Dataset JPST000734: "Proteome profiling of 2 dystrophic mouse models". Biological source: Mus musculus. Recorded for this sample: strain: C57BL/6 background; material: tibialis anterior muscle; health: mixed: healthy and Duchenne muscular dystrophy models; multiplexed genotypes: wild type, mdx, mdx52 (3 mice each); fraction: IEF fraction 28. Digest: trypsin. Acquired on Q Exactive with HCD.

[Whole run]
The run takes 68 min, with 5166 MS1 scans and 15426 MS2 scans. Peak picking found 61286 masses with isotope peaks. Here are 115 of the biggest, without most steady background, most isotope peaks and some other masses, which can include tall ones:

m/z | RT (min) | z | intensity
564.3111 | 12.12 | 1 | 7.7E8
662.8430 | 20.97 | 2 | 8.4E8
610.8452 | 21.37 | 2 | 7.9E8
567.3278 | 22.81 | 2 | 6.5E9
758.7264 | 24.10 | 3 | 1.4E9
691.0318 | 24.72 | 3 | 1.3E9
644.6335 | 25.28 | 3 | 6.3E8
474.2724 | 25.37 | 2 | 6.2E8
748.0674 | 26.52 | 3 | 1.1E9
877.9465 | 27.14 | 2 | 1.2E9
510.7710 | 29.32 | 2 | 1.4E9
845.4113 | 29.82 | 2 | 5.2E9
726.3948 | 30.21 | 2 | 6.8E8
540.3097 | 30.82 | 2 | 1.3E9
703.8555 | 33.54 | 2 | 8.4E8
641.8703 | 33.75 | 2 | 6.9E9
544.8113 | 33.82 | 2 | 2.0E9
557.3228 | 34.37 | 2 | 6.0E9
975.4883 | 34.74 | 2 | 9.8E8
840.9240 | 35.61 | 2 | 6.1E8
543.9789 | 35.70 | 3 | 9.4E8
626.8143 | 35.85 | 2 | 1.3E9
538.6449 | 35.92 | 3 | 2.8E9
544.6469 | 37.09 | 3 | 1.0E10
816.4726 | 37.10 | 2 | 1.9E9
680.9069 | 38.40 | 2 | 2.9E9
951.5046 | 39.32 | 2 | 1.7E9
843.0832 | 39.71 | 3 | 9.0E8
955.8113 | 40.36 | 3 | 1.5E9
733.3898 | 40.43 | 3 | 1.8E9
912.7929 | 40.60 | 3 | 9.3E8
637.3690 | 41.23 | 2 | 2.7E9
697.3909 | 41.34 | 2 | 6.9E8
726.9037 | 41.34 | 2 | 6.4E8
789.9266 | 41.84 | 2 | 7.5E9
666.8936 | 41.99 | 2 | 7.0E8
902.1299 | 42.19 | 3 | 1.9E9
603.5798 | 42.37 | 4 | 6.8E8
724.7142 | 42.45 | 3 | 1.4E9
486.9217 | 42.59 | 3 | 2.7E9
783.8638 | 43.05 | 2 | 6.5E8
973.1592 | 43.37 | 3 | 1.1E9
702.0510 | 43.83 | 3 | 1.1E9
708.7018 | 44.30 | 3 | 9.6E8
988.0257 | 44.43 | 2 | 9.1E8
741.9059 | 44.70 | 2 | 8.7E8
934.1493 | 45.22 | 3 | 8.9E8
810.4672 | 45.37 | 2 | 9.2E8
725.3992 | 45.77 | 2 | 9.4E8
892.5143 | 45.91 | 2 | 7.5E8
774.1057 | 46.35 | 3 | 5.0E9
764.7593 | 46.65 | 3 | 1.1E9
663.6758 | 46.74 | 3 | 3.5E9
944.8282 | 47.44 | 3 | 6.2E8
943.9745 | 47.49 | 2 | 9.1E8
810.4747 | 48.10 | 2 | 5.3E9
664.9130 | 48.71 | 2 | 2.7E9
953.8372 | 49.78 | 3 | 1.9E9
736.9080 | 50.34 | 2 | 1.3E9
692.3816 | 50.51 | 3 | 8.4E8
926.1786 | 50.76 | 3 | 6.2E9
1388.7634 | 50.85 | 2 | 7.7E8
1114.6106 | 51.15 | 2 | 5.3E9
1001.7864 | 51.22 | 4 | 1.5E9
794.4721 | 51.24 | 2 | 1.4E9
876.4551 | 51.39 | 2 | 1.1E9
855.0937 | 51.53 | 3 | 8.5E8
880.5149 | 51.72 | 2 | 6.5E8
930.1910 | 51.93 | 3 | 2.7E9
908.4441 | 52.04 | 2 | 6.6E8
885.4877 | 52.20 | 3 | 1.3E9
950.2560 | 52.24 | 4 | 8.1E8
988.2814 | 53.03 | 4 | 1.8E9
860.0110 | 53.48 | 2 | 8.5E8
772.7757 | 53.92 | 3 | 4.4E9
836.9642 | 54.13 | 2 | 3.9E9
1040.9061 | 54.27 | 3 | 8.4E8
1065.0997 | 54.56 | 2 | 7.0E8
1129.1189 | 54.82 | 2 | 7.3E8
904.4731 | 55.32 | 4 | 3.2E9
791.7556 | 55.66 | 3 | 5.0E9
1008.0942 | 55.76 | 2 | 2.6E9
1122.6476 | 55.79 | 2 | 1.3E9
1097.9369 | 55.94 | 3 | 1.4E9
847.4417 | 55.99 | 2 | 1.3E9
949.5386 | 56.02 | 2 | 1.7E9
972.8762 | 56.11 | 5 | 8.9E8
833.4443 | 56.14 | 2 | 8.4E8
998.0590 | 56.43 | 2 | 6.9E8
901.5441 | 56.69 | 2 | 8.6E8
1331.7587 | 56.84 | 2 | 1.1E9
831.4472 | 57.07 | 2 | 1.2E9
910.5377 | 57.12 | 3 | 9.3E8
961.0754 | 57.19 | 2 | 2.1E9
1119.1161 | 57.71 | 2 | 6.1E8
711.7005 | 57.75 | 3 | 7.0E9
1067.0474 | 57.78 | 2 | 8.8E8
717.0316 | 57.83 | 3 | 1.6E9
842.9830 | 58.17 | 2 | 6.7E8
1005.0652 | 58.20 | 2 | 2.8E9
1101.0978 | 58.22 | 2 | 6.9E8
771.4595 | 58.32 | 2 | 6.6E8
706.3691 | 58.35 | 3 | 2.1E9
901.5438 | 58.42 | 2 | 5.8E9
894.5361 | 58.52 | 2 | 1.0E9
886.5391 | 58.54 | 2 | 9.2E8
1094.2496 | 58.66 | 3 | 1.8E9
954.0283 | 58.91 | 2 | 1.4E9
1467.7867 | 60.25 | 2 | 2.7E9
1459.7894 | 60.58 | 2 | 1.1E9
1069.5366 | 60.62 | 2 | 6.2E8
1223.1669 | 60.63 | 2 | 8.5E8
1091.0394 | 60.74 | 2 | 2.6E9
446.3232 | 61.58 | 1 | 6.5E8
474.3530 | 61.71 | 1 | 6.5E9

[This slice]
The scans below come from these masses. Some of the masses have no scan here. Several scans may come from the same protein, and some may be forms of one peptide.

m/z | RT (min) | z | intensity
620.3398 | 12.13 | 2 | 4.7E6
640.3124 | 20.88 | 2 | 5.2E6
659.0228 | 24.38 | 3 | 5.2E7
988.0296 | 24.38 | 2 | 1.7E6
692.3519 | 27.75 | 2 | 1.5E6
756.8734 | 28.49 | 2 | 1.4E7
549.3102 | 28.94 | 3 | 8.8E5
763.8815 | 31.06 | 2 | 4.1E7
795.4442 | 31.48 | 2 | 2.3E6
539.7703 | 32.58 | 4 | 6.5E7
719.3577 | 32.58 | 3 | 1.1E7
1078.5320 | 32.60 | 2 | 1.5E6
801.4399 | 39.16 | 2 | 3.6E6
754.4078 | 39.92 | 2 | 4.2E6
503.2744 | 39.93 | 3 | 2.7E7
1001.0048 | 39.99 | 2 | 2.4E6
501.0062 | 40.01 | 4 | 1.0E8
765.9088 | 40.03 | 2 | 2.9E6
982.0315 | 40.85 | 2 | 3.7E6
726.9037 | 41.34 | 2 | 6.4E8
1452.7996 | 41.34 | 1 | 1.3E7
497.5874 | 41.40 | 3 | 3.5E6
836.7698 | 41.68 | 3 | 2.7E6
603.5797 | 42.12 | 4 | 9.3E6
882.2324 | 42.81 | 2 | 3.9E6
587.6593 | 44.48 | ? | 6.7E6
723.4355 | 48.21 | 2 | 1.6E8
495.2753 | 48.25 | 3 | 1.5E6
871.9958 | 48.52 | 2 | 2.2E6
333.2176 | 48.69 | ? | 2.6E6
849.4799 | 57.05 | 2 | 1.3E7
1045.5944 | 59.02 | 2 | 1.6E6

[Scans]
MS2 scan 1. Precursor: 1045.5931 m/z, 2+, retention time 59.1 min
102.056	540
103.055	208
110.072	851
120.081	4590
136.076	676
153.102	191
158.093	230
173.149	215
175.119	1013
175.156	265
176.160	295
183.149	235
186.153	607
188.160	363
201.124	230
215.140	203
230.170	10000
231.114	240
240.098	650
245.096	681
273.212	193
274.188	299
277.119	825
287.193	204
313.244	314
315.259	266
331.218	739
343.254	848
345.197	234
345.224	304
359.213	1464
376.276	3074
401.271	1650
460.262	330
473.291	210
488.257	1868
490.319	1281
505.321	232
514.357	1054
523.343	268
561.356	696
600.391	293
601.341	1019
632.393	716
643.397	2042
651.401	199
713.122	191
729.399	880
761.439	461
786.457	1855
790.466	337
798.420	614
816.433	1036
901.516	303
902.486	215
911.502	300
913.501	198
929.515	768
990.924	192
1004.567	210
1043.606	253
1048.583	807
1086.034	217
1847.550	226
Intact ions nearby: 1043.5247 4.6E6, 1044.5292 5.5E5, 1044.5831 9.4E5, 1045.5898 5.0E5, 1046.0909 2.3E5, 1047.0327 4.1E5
Matched peaks: 102.06 -> immonium E, 230.17 -> tag ion, 331.22 -> a1, 359.21 -> b1, 376.28 -> y1, 460.26 -> a2, 473.29 -> y2-NH3, 488.26 -> b2, 490.32 -> y2, 561.36 -> y3, 601.34 -> b3, 632.39 -> y4, 729.40 -> b4, 761.44 -> y5, 798.42 -> b5-H2O, 816.43 -> b5, 901.52 -> a6, 911.50 -> b6-H2O, 929.52 -> b6, 1048.58 -> y8
Proposed peptide: (tmt)-EELQSLISSLEAANK(tmt)
Match confidence: 0.99
From: COMM domain-containing protein 8 (Commd8, Q9CZG3)

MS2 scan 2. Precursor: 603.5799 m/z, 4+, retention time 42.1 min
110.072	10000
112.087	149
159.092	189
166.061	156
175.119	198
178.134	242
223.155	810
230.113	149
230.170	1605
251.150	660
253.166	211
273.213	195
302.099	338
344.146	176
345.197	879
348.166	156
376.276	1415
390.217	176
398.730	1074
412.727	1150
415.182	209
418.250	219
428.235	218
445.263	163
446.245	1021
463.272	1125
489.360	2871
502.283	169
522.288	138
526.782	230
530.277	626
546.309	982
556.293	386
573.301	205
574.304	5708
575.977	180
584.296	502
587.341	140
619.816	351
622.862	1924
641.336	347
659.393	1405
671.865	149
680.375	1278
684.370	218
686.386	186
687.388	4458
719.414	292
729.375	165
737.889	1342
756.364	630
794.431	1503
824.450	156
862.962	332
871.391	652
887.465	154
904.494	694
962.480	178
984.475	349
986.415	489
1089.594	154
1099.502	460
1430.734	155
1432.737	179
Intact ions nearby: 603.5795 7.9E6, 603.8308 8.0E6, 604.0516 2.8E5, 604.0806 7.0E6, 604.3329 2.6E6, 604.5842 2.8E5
Matched peaks: 110.07 -> immonium H, 112.09 -> immonium R-NH3, 223.16 -> int. LH-CO, 230.11 -> int. TQ, 230.17 -> tag ion, 251.15 -> int. LH, 302.10 -> int. DDA, 344.15 -> int. LDD, 345.20 -> b1, 376.28 -> y1, 412.73 -> b5++, 415.18 -> int. LDDA, 418.25 -> a2, 428.24 -> b2-H2O, 446.25 -> b2, 489.36 -> y2, 526.78 -> b7++, 546.31 -> a3, 556.29 -> b3-H2O, 574.30 -> b3, 584.30 -> b8++, 587.34 -> y8++, 619.82 -> b9++, 622.86 -> y9++, 659.39 -> a4, 671.87 -> y10-NH3++, 680.38 -> y10++, 687.39 -> b4, 719.41 -> y4, 729.38 -> y11-NH3++, 737.89 -> y11++, 794.43 -> y12++, 824.45 -> b5, 862.96 -> y13++, 887.47 -> y6-NH3, 904.49 -> y6
Proposed peptide: (tmt)-DTQLHLDDALRGQDDLK(tmt)
Match confidence: 0.99
From: Myosin-4 (Myh4, Q5SX39)

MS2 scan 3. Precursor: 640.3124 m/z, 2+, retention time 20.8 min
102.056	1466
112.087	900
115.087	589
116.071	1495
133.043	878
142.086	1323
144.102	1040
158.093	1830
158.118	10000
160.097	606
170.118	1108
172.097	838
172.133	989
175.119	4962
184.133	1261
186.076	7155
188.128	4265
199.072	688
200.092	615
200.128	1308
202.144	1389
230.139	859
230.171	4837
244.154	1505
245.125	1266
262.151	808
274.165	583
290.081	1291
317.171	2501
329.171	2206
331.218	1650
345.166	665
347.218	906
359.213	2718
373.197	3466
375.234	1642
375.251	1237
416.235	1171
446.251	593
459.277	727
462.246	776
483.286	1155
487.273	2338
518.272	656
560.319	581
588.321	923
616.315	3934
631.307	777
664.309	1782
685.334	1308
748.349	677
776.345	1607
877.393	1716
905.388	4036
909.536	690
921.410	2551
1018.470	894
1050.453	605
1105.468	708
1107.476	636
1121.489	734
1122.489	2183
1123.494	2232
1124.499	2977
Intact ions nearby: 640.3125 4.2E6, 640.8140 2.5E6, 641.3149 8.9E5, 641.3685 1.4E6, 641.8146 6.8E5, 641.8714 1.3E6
Matched peaks: 102.06 -> immonium E, 112.09 -> immonium R-NH3, 133.04 -> immonium C(cam), 158.09 -> y1-NH3, 175.12 -> y1, 230.17 -> tag ion, 245.13 -> y2-NH3, 262.15 -> y2, 331.22 -> a1, 359.21 -> b1, 375.23 -> y3, 416.24 -> b2, 459.28 -> a3, 487.27 -> b3, 588.32 -> a4, 616.32 -> b4, 631.31 -> prec-H2O++, 664.31 -> y5, 748.35 -> a5, 776.35 -> b5, 877.39 -> a6, 905.39 -> b6, 921.41 -> y8, 1018.47 -> b7
Proposed peptide: (tmt)-EGAEC(cam)ELSR
Match confidence: 0.99
From: Stromal interaction molecule 2 (Stim2, P83093)

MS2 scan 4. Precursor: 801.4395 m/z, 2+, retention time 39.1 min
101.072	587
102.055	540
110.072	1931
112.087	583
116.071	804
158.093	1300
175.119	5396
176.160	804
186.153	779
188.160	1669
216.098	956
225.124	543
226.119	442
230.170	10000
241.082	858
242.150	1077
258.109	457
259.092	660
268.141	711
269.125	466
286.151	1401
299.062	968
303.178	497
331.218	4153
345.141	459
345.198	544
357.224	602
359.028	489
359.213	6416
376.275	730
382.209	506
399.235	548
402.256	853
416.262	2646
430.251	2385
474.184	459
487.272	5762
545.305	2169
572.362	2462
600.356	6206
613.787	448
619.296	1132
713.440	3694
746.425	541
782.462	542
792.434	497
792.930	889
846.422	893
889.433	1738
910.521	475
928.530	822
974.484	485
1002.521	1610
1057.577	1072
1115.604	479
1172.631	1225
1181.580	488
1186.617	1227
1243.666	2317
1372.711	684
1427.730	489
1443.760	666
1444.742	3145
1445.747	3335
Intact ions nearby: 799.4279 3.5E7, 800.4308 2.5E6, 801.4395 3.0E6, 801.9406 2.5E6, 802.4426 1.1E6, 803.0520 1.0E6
Matched peaks: 101.07 -> immonium Q, 102.06 -> immonium E, 112.09 -> immonium R-NH3, 158.09 -> y1-NH3, 175.12 -> y1, 216.10 -> int. SQ, 230.17 -> tag ion, 241.08 -> int. EE-H2O, 242.15 -> int. LQ, 258.11 -> int. QE, 259.09 -> int. EE, 286.15 -> y2-NH3, 303.18 -> y2, 331.22 -> a1, 345.14 -> int. SQE, 359.21 -> b1, 399.24 -> y3-NH3, 402.26 -> a2, 416.26 -> y3, 430.25 -> b2, 474.18 -> int. SQEE, 487.27 -> b3, 545.31 -> y4, 572.36 -> a4, 600.36 -> b4, 713.44 -> b5, 782.46 -> b6-H2O, 792.43 -> prec-H2O++, 792.93 -> prec-NH3++, 889.43 -> y7, 910.52 -> b7-H2O, 928.53 -> b7, 1002.52 -> y8, 1057.58 -> b8, 1115.60 -> y9, 1172.63 -> y10, 1186.62 -> b9, 1243.67 -> y11
Proposed peptide: (tmt)-EAGILSQEELQR
Match confidence: 0.99
From: Plectin (Plec, Q9QXS1)

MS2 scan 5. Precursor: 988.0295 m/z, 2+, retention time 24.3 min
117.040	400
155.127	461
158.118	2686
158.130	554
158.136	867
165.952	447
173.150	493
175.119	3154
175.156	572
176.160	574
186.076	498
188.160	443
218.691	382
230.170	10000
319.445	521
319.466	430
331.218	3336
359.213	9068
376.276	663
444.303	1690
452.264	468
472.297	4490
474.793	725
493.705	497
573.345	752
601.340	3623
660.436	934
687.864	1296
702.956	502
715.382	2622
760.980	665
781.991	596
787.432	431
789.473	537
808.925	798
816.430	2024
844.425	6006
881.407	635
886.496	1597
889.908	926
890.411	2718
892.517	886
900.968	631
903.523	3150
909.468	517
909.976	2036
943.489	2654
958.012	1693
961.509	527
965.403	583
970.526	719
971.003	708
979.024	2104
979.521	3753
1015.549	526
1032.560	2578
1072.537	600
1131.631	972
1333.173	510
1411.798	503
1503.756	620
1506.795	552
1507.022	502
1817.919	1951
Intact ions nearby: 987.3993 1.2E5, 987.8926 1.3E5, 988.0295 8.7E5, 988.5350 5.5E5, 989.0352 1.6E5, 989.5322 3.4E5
Matched peaks: 175.12 -> y1, 230.17 -> tag ion, 331.22 -> a1, 359.21 -> b1, 444.30 -> a2, 472.30 -> b2, 573.35 -> a3, 601.34 -> b3, 660.44 -> y3, 687.86 -> y9++, 715.38 -> b4, 789.47 -> y4, 808.93 -> y11++, 816.43 -> a5, 844.43 -> b5, 886.50 -> y5-NH3, 900.97 -> b11++, 903.52 -> y5, 943.49 -> b6, 979.02 -> prec-H2O++, 979.52 -> prec-NH3++, 1032.56 -> y6, 1072.54 -> b7, 1131.63 -> y7, 1503.76 -> y10
Proposed peptide: (tmt)-ELENEVENEQK(tmt)R
Match confidence: 0.99
From: Myosin-4 (Myh4, Q5SX39)

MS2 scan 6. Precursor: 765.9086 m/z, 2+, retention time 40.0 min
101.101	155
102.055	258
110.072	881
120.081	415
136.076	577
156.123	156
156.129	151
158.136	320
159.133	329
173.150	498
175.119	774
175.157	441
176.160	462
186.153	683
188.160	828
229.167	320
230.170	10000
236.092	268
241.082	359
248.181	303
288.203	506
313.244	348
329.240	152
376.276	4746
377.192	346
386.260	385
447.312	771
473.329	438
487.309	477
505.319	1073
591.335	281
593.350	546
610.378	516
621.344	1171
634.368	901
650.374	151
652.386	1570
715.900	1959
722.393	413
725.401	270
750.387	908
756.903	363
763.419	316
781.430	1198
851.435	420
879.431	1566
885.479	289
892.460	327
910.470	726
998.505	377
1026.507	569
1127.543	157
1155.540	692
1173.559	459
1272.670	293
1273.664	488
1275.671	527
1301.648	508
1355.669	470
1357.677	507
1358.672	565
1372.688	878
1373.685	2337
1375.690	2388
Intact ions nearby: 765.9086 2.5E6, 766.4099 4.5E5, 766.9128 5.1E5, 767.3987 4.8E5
Matched peaks: 102.06 -> immonium E, 120.08 -> immonium F, 136.08 -> immonium Y, 230.17 -> tag ion, 376.28 -> y1, 487.31 -> y2-H2O, 505.32 -> y2, 593.35 -> a2, 621.34 -> b2, 652.39 -> y3, 722.39 -> a3, 750.39 -> b3, 756.90 -> prec-H2O++, 763.42 -> y4-H2O, 781.43 -> y4, 851.44 -> a4, 879.43 -> b4, 892.46 -> y5-H2O, 910.47 -> y5, 998.51 -> a5, 1026.51 -> b5, 1127.54 -> a6, 1155.54 -> b6
Proposed peptide: (tmt)-YK(succ)EEFEK(tmt)
Match confidence: 0.90
From: LIM and SH3 domain protein 1 (Lasp1, Q61792)

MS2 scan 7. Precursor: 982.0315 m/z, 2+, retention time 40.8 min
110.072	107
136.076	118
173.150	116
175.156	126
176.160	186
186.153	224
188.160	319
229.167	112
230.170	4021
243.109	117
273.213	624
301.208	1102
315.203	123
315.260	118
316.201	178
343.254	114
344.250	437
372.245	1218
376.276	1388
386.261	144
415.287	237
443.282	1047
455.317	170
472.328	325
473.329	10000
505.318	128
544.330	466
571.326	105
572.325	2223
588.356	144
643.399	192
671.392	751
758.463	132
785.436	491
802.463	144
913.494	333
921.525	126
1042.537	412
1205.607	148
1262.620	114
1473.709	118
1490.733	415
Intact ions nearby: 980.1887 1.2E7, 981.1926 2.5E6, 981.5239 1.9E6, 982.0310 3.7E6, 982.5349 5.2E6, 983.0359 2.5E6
Matched peaks: 136.08 -> immonium Y, 230.17 -> tag ion, 243.11 -> int. NQ, 273.21 -> a1, 301.21 -> b1, 344.25 -> a2, 372.25 -> b2, 376.28 -> y1, 415.29 -> a3, 443.28 -> b3, 455.32 -> y2-H2O, 473.33 -> y2, 544.33 -> a4, 571.33 -> y3-NH3, 572.33 -> b4, 588.36 -> y3, 643.40 -> a5, 671.39 -> b5, 758.46 -> y5, 785.44 -> b6, 913.49 -> b7, 921.53 -> y6, 1042.54 -> b8, 1205.61 -> b9, 1262.62 -> b10, 1473.71 -> b12-NH3, 1490.73 -> b12
Proposed peptide: (tmt)-AAAEVNQEYGLDPK(tmt)
Match confidence: 0.99
From: Fumarate hydratase, mitochondrial (Fh, P97807)

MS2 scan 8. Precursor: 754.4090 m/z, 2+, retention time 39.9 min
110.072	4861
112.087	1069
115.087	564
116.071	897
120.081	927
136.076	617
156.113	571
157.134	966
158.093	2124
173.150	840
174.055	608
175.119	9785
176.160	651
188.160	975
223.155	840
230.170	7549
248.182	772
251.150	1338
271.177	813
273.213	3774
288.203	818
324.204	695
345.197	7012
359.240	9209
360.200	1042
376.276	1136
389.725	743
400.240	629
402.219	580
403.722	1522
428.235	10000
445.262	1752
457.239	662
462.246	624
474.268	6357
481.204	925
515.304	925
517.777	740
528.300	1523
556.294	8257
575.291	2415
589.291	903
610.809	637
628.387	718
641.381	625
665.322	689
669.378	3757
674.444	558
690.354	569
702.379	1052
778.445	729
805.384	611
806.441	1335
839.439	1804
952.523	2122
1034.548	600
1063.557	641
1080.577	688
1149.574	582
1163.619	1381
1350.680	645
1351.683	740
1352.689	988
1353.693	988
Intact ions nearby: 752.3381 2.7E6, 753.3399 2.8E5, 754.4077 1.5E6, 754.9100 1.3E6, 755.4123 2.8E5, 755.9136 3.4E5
Matched peaks: 110.07 -> immonium H, 112.09 -> immonium R-NH3, 158.09 -> y1-NH3, 175.12 -> y1, 223.16 -> int. LH-CO, 230.17 -> tag ion, 251.15 -> int. LH, 271.18 -> y2-NH3, 288.20 -> y2, 345.20 -> b1, 359.24 -> y3, 400.24 -> a2, 403.72 -> b5++, 428.24 -> b2, 457.24 -> y4-NH3, 462.25 -> int. T(-h2o)QLH, 474.27 -> y4, 481.20 -> int. HLDD, 517.78 -> b7++, 528.30 -> a3, 556.29 -> b3, 575.29 -> b8++, 589.29 -> y5, 610.81 -> b9++, 641.38 -> a4, 669.38 -> b4, 702.38 -> y6, 778.45 -> a5, 806.44 -> b5, 839.44 -> y7, 952.52 -> y8, 1034.55 -> b7, 1063.56 -> y9-NH3, 1080.58 -> y9, 1149.57 -> b8, 1163.62 -> y10
Proposed peptide: (tmt)-DT(-h2o)QLHLDDALR
Match confidence: 0.90
From: Myosin-4 (Myh4, Q5SX39) (or a close relative)

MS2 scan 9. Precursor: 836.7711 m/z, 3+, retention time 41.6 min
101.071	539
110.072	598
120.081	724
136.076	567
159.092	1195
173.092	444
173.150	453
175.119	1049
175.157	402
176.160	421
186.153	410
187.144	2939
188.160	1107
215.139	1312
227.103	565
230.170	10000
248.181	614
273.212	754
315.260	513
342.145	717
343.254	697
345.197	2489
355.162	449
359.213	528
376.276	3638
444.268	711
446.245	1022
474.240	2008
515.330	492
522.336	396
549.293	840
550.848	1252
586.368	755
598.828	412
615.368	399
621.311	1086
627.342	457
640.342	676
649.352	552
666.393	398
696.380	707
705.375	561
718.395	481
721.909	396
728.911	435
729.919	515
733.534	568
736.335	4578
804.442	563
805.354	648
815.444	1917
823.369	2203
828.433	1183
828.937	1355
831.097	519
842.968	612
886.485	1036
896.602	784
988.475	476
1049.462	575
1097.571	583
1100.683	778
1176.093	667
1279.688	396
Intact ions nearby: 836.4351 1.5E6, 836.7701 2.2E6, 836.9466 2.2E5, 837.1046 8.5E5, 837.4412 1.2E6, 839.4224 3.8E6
Matched peaks: 101.07 -> immonium Q, 120.08 -> immonium F, 136.08 -> immonium Y, 230.17 -> tag ion, 345.20 -> b1, 355.16 -> int. PEQ, 376.28 -> y1, 446.25 -> a2, 474.24 -> b2, 522.34 -> y4++, 550.85 -> y5++, 615.37 -> y6++, 621.31 -> b3, 729.92 -> y8++, 733.53 -> y2, 736.34 -> b4, 805.35 -> b5-H2O, 823.37 -> b5, 842.97 -> y10++, 886.49 -> y11++, 896.60 -> y3, 1049.46 -> b7, 1100.68 -> y5
Proposed peptide: (tmt)-DEFDSPEQTEGFYK(tmt)K(tmt) at M+1
Match confidence: 0.99
From: Ribosomal L1 domain-containing protein 1 (Rsl1d1, Q8BVY0)

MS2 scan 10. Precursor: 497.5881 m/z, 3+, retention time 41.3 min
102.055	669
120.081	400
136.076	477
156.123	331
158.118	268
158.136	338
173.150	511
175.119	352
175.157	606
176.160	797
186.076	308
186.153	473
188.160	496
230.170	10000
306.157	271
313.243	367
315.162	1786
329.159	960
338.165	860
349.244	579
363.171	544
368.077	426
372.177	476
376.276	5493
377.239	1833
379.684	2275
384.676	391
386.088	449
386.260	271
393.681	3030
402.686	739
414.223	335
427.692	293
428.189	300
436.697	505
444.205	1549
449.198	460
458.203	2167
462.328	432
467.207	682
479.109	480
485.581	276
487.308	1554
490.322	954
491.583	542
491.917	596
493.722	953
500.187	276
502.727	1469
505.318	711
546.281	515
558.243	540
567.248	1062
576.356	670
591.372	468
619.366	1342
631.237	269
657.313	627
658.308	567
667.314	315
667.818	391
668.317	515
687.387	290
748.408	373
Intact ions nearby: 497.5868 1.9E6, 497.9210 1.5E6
Matched peaks: no ion series assigned
Proposed peptide: unknown

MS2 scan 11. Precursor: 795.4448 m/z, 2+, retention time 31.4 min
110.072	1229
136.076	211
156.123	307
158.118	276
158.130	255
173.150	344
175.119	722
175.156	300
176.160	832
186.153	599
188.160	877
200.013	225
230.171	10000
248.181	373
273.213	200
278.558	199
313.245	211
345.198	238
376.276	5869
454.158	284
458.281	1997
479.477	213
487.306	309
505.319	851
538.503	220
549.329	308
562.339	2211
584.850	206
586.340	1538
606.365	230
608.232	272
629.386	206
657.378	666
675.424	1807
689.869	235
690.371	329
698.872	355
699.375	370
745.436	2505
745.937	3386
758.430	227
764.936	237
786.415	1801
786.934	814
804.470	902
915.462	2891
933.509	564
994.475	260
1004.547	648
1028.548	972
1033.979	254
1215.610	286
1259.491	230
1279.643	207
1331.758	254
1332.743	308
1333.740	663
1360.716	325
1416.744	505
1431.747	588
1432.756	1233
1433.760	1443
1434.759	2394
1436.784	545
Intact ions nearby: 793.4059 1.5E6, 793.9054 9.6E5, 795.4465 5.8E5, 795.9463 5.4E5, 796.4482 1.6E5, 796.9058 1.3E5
Matched peaks: 230.17 -> tag ion, 376.28 -> y1, 458.28 -> b1, 487.31 -> y2-H2O, 505.32 -> y2, 562.34 -> y3, 586.34 -> b2, 629.39 -> a3, 657.38 -> b3, 675.42 -> y4, 758.43 -> a4, 786.42 -> b4, 786.93 -> prec-NH3++, 804.47 -> y5, 915.46 -> b5, 933.51 -> y6, 1004.55 -> y7, 1028.55 -> b6
Proposed peptide: (tmt)-K(succ)QAEEIGEK(tmt)
Match confidence: 0.90
From: Plectin (Plec, Q9QXS1)

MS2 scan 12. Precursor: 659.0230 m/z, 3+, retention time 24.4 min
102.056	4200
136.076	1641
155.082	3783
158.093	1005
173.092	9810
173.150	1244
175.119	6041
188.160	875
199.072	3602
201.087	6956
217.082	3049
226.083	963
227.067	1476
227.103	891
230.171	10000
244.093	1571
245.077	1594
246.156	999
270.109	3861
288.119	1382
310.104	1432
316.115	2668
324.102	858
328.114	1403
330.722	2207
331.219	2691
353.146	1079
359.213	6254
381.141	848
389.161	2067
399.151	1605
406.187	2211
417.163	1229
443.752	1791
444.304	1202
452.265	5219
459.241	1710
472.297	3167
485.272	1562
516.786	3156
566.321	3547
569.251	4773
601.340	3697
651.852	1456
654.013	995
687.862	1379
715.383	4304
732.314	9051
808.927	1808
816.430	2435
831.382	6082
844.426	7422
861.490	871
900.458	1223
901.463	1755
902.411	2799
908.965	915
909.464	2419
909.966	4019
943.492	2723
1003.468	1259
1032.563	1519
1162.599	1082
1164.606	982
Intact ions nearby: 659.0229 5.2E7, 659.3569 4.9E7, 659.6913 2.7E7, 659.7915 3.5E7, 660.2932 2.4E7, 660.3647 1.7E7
The same neutral mass as scan 5, in a different charge state and at about the same time. Recurring here: scan 5's b3, b4, b5, b6, y1, y6, y9++ and y11++.
Matched peaks: 102.06 -> immonium E, 158.09 -> y1-NH3, 175.12 -> y1, 230.17 -> tag ion, 330.72 -> y3++, 331.22 -> a1, 359.21 -> b1, 443.75 -> y5-NH3++, 444.30 -> a2, 452.27 -> y5++, 472.30 -> b2, 516.79 -> y6++, 566.32 -> y7++, 601.34 -> b3, 687.86 -> y9++, 715.38 -> b4, 808.93 -> y11++, 816.43 -> a5, 844.43 -> b5, 943.49 -> b6, 1032.56 -> y6
Proposed peptide: (tmt)-ELENEVENEQK(tmt)R
Match confidence: 0.99
From: Myosin-4 (Myh4, Q5SX39)

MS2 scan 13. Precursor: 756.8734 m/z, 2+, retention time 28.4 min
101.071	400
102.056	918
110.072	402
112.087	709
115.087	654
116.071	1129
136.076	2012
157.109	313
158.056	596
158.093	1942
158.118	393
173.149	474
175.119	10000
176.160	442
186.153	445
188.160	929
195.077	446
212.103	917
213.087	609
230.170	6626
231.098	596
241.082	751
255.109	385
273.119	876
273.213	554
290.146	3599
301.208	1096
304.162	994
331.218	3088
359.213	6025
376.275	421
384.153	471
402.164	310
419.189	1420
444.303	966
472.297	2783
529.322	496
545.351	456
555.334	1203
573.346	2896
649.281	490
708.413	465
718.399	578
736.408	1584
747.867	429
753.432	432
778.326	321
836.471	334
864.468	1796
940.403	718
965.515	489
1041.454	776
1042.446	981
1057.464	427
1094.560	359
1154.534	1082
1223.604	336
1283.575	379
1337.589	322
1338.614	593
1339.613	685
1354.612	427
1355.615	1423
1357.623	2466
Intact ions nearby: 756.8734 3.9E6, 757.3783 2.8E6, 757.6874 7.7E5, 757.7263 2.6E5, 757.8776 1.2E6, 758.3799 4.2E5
Matched peaks: 101.07 -> immonium Q, 102.06 -> immonium E, 112.09 -> immonium R-NH3, 136.08 -> immonium Y, 157.11 -> y1-H2O, 158.09 -> y1-NH3, 175.12 -> y1, 213.09 -> int. TE-H2O, 230.17 -> tag ion, 231.10 -> int. TE, 273.12 -> y2-NH3, 290.15 -> y2, 331.22 -> a1, 359.21 -> b1, 402.16 -> y3-NH3, 419.19 -> y3, 444.30 -> a2, 472.30 -> b2, 545.35 -> a3, 555.33 -> b3-H2O, 573.35 -> b3, 649.28 -> y5, 708.41 -> a4, 718.40 -> b4-H2O, 736.41 -> b4, 747.87 -> prec-H2O++, 836.47 -> a5, 864.47 -> b5, 940.40 -> y7, 965.52 -> b6, 1041.45 -> y8, 1094.56 -> b7, 1154.53 -> y9, 1223.60 -> b8
Proposed peptide: (tmt)-ELTYQTEEDR
Match confidence: 0.99
From: Myosin-4 (Myh4, Q5SX39) (or a close relative)

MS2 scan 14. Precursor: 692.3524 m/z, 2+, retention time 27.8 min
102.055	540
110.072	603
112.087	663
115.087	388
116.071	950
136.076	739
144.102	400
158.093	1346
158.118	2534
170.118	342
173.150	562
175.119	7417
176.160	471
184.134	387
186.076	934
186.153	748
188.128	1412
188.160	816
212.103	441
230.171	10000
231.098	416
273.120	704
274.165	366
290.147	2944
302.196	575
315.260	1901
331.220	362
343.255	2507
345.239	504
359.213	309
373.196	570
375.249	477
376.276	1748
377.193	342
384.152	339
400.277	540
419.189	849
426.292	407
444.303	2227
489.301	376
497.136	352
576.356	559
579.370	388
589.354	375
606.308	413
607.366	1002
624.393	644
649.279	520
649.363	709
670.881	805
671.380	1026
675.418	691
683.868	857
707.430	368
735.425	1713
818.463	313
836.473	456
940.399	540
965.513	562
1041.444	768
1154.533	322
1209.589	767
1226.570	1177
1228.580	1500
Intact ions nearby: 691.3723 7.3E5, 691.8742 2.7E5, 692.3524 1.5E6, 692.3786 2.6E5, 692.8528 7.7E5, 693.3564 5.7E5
Relative to scan 13, the neutral mass is about 129.04 Da lighter. Shared peaks include scan 13's y1, y2, y3, y5, y7 and y8. Shifted by that mass: scan 13's b2 to 343.26 (b1 here), b3 to 444.30 (b2 here), b4 to 607.37 (b3 here), b5 to 735.43 (b4 here), b6 to 836.47 (b5 here).
Matched peaks: 102.06 -> immonium E, 112.09 -> immonium R-NH3, 136.08 -> immonium Y, 158.09 -> y1-NH3, 175.12 -> y1, 230.17 -> tag ion, 231.10 -> int. TE, 273.12 -> y2-NH3, 290.15 -> y2, 315.26 -> a1, 343.26 -> b1, 419.19 -> y3, 426.29 -> b2-H2O, 444.30 -> b2, 579.37 -> a3, 589.35 -> b3-H2O, 607.37 -> b3, 649.28 -> y5, 707.43 -> a4, 735.43 -> b4, 818.46 -> b5-H2O, 836.47 -> b5, 940.40 -> y7, 965.51 -> b6, 1041.44 -> y8, 1209.59 -> b8
Proposed peptide: (tmt)-LTYQTEEDR
Match confidence: 0.99
From: Myosin-4 (Myh4, Q5SX39) (or a close relative)

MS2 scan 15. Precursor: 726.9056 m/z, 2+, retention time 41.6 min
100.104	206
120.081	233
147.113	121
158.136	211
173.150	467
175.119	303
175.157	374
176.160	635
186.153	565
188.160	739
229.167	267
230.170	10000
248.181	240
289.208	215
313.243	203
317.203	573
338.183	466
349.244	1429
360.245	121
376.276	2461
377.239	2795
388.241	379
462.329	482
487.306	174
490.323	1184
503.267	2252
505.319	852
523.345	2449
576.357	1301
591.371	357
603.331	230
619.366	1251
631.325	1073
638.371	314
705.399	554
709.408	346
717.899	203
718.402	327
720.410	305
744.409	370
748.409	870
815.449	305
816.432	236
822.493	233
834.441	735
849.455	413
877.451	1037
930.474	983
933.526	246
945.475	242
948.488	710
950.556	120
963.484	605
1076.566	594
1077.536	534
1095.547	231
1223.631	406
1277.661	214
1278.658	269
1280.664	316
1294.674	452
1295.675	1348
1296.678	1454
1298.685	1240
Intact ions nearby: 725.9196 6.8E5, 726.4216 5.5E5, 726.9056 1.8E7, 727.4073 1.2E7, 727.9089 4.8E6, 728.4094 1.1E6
Matched peaks: 120.08 -> immonium F, 230.17 -> tag ion, 349.24 -> a1, 376.28 -> y1, 377.24 -> b1, 462.33 -> a2, 487.31 -> y2-H2O, 490.32 -> b2, 505.32 -> y2, 576.36 -> y3, 591.37 -> a3, 619.37 -> b3, 705.40 -> y4, 717.90 -> prec-H2O++, 718.40 -> prec-H2O++ 13C, 720.41 -> a4, 748.41 -> b4, 816.43 -> y5-H2O, 834.44 -> y5, 849.46 -> a5, 877.45 -> b5, 930.47 -> b6-H2O, 945.48 -> y6-H2O, 948.49 -> b6, 963.48 -> y6, 1076.57 -> y7, 1077.54 -> b7
Proposed peptide: (tmt)-FLEEEAEK(tmt)
Match confidence: 0.99
From: Plectin (Plec, Q9QXS1)

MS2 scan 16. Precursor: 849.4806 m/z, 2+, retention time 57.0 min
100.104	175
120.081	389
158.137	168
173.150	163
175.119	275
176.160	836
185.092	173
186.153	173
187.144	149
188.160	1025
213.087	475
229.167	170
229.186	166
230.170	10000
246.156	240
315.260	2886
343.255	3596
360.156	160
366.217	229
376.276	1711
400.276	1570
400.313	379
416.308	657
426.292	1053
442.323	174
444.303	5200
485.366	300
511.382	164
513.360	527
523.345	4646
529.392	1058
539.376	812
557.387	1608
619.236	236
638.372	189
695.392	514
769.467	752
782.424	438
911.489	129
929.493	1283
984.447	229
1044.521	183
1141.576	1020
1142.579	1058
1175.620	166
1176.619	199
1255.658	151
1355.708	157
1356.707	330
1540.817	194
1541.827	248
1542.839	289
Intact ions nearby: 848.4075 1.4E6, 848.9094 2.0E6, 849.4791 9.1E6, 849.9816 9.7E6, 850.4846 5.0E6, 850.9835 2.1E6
Matched peaks: 120.08 -> immonium F, 185.09 -> int. PD-CO, 213.09 -> int. PD, 230.17 -> tag ion, 315.26 -> a1, 343.26 -> b1, 360.16 -> int. PDF, 376.28 -> y1, 416.31 -> a2, 426.29 -> b2-H2O, 444.30 -> b2, 523.35 -> y2, 529.39 -> a3, 539.38 -> b3-H2O, 557.39 -> b3, 619.24 -> int. PDFSGD, 638.37 -> y3, 695.39 -> y4, 769.47 -> b5, 782.42 -> y5, 911.49 -> y6-H2O, 929.49 -> y6, 1044.52 -> y7, 1141.58 -> y8, 1142.58 -> y8 13C, 1175.62 -> b9, 1176.62 -> b9 13C, 1355.71 -> y10
Proposed peptide: (tmt)-ITLPDFSGDFK(tmt)
Match confidence: 0.99
From: Lipopolysaccharide-binding protein (Lbp, Q61805)

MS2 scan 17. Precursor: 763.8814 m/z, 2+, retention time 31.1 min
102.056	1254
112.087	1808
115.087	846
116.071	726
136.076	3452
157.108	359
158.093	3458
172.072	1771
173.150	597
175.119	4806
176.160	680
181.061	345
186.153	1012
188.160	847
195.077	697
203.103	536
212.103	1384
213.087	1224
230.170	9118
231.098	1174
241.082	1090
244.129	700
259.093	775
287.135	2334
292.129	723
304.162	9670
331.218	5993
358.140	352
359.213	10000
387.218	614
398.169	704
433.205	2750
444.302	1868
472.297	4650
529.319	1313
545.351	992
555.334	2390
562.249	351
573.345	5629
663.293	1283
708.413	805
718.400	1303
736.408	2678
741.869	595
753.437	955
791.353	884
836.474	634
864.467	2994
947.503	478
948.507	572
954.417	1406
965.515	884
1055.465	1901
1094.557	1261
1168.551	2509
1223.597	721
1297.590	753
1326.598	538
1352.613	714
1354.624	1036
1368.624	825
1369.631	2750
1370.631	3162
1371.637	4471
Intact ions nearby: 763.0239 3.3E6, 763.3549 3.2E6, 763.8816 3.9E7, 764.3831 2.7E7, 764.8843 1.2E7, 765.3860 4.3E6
Matched peaks: no ion series assigned
Proposed peptide: unassigned

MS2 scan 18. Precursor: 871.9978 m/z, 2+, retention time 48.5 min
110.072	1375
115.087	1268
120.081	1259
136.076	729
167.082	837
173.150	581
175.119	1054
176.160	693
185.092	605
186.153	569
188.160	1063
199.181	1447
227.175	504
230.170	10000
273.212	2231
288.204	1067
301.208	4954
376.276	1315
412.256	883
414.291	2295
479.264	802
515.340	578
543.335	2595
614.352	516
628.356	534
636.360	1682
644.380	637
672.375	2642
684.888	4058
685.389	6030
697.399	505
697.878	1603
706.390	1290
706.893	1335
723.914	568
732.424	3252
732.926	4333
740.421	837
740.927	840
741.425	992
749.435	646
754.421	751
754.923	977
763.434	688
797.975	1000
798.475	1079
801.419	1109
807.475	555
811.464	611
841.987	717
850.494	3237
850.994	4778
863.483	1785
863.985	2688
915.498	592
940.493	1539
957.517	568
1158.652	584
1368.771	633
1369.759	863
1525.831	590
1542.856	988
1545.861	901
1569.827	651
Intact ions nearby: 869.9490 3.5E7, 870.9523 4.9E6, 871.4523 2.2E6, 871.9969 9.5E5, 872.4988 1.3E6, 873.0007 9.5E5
Matched peaks: 230.17 -> tag ion, 273.21 -> a1, 301.21 -> b1, 414.29 -> b2, 479.26 -> b6++, 515.34 -> a3, 543.34 -> b3, 644.38 -> a4, 672.38 -> b4, 801.42 -> b5, 940.49 -> b6-NH3, 957.52 -> b6
Proposed peptide: (tmt)-ALEEERPSLRIIS at M+1
Match confidence: 0.90
From: Ribonuclease inhibitor (Rnh1, Q91VI7)

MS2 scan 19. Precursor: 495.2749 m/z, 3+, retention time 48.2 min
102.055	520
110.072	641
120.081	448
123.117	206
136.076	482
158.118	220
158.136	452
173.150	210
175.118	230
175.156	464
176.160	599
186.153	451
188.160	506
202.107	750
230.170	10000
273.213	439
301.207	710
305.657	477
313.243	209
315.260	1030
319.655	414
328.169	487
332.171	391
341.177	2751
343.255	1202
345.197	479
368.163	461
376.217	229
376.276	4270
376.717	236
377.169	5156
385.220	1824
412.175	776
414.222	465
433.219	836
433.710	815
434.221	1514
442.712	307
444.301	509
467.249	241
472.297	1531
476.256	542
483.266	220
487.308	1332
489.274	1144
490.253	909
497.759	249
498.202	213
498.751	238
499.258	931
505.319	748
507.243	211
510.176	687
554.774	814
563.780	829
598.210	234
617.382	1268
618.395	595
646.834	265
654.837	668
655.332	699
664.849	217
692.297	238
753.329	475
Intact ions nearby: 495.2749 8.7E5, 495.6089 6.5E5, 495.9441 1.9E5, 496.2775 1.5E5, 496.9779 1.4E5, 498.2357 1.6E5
Matched peaks: 102.06 -> immonium E, 230.17 -> tag ion, 315.26 -> a1, 343.26 -> b1, 376.28 -> y1, 434.22 -> y5-NH3++, 444.30 -> a2, 472.30 -> b2, 487.31 -> y2-H2O, 489.27 -> prec-H2O+++, 497.76 -> y6-H2O++, 505.32 -> y2, 753.33 -> b4
Proposed peptide: (tmt)-IEQDLLEK(tmt) and a calcium ion in place of two protons (+37.947 Da), position not fixed by the fragments
Match confidence: 0.90
From: Nexilin (Nexn, Q7TPW1)

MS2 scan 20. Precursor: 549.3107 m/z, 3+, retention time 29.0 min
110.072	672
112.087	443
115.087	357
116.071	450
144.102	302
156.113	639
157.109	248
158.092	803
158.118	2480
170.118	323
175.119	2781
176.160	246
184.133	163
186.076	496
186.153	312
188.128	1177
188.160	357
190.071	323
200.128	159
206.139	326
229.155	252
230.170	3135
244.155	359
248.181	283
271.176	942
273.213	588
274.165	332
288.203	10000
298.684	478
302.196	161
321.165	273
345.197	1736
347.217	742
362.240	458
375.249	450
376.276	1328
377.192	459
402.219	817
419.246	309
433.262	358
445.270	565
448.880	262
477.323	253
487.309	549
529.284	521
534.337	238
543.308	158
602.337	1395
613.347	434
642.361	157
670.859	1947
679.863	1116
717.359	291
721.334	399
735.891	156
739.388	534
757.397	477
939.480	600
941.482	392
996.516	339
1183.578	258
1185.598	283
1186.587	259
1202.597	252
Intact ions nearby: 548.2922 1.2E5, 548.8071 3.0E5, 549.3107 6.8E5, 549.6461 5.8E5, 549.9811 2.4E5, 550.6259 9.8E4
Matched peaks: 112.09 -> immonium R-NH3, 157.11 -> y1-H2O, 158.09 -> y1-NH3, 175.12 -> y1, 230.17 -> tag ion, 271.18 -> y2-NH3, 288.20 -> y2, 487.31 -> b3, 543.31 -> prec-H2O+++, 602.34 -> b4, 670.86 -> b10-H2O++, 679.86 -> b10++
Proposed peptide: (tmt)-GTVDARTAQ(deam)K(succ)LR
Match confidence: 0.20
Other possibilities: (tmt)-GTVDARTAQK(succ)LR at M+1 - 0.15; another sequence or form - 0.65
A deamidated peptide is hard to tell from a heavier isotope of the unmodified one.
From: Plectin (Plec, Q9QXS1), if the peptide is right

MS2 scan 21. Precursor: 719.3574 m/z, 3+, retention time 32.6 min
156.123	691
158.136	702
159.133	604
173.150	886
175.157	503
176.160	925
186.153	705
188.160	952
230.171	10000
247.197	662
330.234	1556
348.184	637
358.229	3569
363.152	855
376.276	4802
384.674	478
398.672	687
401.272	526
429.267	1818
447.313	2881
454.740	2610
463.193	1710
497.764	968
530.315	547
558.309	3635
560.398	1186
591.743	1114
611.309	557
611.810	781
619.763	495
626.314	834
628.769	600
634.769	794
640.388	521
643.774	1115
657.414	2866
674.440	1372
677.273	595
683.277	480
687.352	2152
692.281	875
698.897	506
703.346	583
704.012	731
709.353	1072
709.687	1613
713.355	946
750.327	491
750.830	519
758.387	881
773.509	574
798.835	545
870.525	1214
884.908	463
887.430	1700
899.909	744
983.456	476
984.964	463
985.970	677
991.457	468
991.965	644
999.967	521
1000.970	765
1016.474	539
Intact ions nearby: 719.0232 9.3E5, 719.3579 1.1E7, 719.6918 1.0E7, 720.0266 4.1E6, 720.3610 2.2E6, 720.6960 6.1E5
Matched peaks: 230.17 -> tag ion, 330.23 -> a1, 358.23 -> b1, 376.28 -> y1, 401.27 -> a2, 429.27 -> b2, 447.31 -> y2, 530.32 -> a3, 558.31 -> b3, 560.40 -> y3, 626.31 -> y9-H2O++, 657.41 -> y4-NH3, 674.44 -> y4, 687.35 -> b4, 713.36 -> prec-H2O+++, 758.39 -> b5, 773.51 -> y5, 870.53 -> y6-NH3, 887.43 -> b6
Proposed peptide: (tmt)-QAEEAEEQSNVNLAK(tmt) with a calcium ion in place of two protons (+37.947 Da) (unlocalised)
Match confidence: 0.90
From: Myosin-4 (Myh4, Q5SX39) (or a close relative)

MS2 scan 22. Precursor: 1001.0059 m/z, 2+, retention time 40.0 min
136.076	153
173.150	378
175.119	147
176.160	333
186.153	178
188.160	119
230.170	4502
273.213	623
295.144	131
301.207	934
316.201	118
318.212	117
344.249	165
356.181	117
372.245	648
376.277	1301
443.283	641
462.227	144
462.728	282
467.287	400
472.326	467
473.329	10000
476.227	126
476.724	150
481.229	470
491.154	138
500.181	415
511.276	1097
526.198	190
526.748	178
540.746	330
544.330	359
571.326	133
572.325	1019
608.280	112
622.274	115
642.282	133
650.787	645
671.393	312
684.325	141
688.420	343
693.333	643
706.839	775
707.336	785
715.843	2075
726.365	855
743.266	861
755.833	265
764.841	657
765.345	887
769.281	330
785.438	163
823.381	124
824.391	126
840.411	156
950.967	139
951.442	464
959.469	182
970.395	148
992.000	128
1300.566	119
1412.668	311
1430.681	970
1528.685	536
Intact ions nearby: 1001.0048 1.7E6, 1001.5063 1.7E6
Against scan 7, the neutral mass is about 37.95 Da heavier. Recurring here: that scan's b1, b2, b3, b4, b5, b6, y1 and y2. Moved by the same mass: scan 7's b10 to 1300.57, b12 to 1528.69.
Matched peaks: 136.08 -> immonium Y, 230.17 -> tag ion, 273.21 -> a1, 301.21 -> b1, 344.25 -> a2, 372.25 -> b2, 376.28 -> y1, 443.28 -> b3, 473.33 -> y2, 544.33 -> a4, 571.33 -> y3-NH3, 572.33 -> b4, 671.39 -> b5, 706.84 -> y10-NH3++, 707.34 -> y10-NH3++ 13C, 785.44 -> b6, 992.00 -> prec-H2O++, 1300.57 -> b10, 1412.67 -> y10-NH3, 1528.69 -> b12
Proposed peptide: (tmt)-AAAEVNQEYGLDPK(tmt) + a calcium ion in place of two protons (+37.947 Da) (site open)
Match confidence: 0.90
From: Fumarate hydratase, mitochondrial (Fh, P97807)

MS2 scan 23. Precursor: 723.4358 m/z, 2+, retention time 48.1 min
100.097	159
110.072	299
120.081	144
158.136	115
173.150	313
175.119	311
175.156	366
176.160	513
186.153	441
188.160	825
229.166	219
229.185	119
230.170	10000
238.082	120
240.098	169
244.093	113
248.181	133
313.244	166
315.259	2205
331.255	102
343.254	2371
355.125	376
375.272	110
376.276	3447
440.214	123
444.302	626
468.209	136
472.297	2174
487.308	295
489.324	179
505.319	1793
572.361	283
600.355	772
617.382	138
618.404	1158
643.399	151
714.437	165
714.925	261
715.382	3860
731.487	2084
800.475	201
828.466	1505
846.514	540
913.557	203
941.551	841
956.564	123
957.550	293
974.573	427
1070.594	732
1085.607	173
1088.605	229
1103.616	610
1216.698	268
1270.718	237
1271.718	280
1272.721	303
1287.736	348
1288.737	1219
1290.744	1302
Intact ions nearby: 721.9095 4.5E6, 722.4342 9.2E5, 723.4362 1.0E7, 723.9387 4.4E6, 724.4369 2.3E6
Relative to scan 19, the neutral mass is about 37.95 Da lighter. The peaks in common include that scan's b1, b2, y1 and y2. Moved by the same mass: scan 19's b4 to 715.38.
Matched peaks: 230.17 -> tag ion, 244.09 -> int. QD, 315.26 -> a1, 343.25 -> b1, 376.28 -> y1, 444.30 -> a2, 472.30 -> b2, 487.31 -> y2-H2O, 505.32 -> y2, 572.36 -> a3, 600.36 -> b3, 618.40 -> y3, 714.93 -> prec-NH3++, 715.38 -> b4, 731.49 -> y4, 800.48 -> a5, 828.47 -> b5, 846.51 -> y5, 913.56 -> a6, 941.55 -> b6, 956.56 -> y6-H2O, 957.55 -> y6-NH3, 974.57 -> y6, 1070.59 -> b7, 1085.61 -> y7-H2O, 1103.62 -> y7
Proposed peptide: (tmt)-IEQDLLEK(tmt)
Match confidence: 0.99
From: Nexilin (Nexn, Q7TPW1)

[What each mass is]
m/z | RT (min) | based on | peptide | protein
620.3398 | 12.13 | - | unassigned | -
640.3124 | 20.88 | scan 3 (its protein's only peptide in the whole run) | (tmt)-EGAEC(cam)ELSR | Stim2 (rests on one peptide)
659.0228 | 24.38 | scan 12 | (tmt)-ELENEVENEQK(tmt)R | Myh4
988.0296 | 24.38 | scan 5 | (tmt)-ELENEVENEQK(tmt)R | Myh4
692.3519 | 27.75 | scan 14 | (tmt)-LTYQTEEDR | Myh4 (or a close relative)
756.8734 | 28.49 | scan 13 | (tmt)-ELTYQTEEDR | Myh4 (or a close relative)
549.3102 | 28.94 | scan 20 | (tmt)-GTVDARTAQ(deam)K(succ)LR (only a guess) | Plec, if the peptide is right
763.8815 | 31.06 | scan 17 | unassigned | -
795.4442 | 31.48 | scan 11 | (tmt)-K(succ)QAEEIGEK(tmt) | Plec
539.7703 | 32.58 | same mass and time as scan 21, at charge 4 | (tmt)-QAEEAEEQSNVNLAK(tmt) plus a calcium ion in place of two protons (+37.947 Da), site not determined | Myh4 (or a close relative)
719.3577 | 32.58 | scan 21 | (tmt)-QAEEAEEQSNVNLAK(tmt), carrying a calcium ion in place of two protons (+37.947 Da) at an undetermined site | Myh4 (or a close relative)
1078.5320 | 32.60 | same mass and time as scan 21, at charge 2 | (tmt)-QAEEAEEQSNVNLAK(tmt) with a calcium ion in place of two protons (+37.947 Da); the site is not settled | Myh4 (or a close relative)
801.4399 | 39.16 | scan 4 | (tmt)-EAGILSQEELQR | Plec
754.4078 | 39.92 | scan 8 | (tmt)-DT(-h2o)QLHLDDALR | Myh4 (or a close relative)
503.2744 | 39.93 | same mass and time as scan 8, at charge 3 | (tmt)-DT(-h2o)QLHLDDALR | Myh4 (or a close relative)
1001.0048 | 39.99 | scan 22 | (tmt)-AAAEVNQEYGLDPK(tmt) and a calcium ion in place of two protons (+37.947 Da), position not fixed by the fragments | Fh
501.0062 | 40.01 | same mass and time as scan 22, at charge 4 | (tmt)-AAAEVNQEYGLDPK(tmt) with a calcium ion in place of two protons (+37.947 Da) (unlocalised) | Fh
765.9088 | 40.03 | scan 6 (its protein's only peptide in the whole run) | (tmt)-YK(succ)EEFEK(tmt) | Lasp1 (rests on one peptide)
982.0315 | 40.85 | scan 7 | (tmt)-AAAEVNQEYGLDPK(tmt) | Fh
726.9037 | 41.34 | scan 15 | (tmt)-FLEEEAEK(tmt) | Plec
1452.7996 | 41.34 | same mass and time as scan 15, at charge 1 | (tmt)-FLEEEAEK(tmt) | Plec
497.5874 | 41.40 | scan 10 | unassigned | -
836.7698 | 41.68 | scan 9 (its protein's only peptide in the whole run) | (tmt)-DEFDSPEQTEGFYK(tmt)K(tmt) at M+1 | Rsl1d1 (rests on one peptide)
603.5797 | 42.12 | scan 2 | (tmt)-DTQLHLDDALRGQDDLK(tmt) | Myh4
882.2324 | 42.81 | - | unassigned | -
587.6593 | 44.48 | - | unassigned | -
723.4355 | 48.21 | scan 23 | (tmt)-IEQDLLEK(tmt) | Nexn
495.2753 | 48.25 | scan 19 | (tmt)-IEQDLLEK(tmt) with a calcium ion in place of two protons (+37.947 Da); the site is not settled | Nexn
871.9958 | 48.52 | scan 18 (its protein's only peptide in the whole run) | (tmt)-ALEEERPSLRIIS at M+1 | Rnh1 (rests on one peptide)
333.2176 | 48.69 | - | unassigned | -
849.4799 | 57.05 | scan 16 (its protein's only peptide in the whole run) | (tmt)-ITLPDFSGDFK(tmt) | Lbp (rests on one peptide)
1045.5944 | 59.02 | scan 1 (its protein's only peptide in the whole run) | (tmt)-EELQSLISSLEAANK(tmt) | Commd8 (rests on one peptide)

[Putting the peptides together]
- Scans 2, 5, 8, 12, 13, 14 and 21: 6 peptides of Myosin-4 (Myh4, Q5SX39). These scans cover residues 1656-1672, 1825-1836, 1853-1862 and 1885-1899 of its 1939 residues. 4 of the peptides could also come from a close relative.
- Scans 4, 11 and 15: 3 peptides of Plectin (Plec, Q9QXS1). These scans cover residues 2410-2417, 2553-2561 and 2804-2815 of its 4691 residues. Scan 20 may belong here too.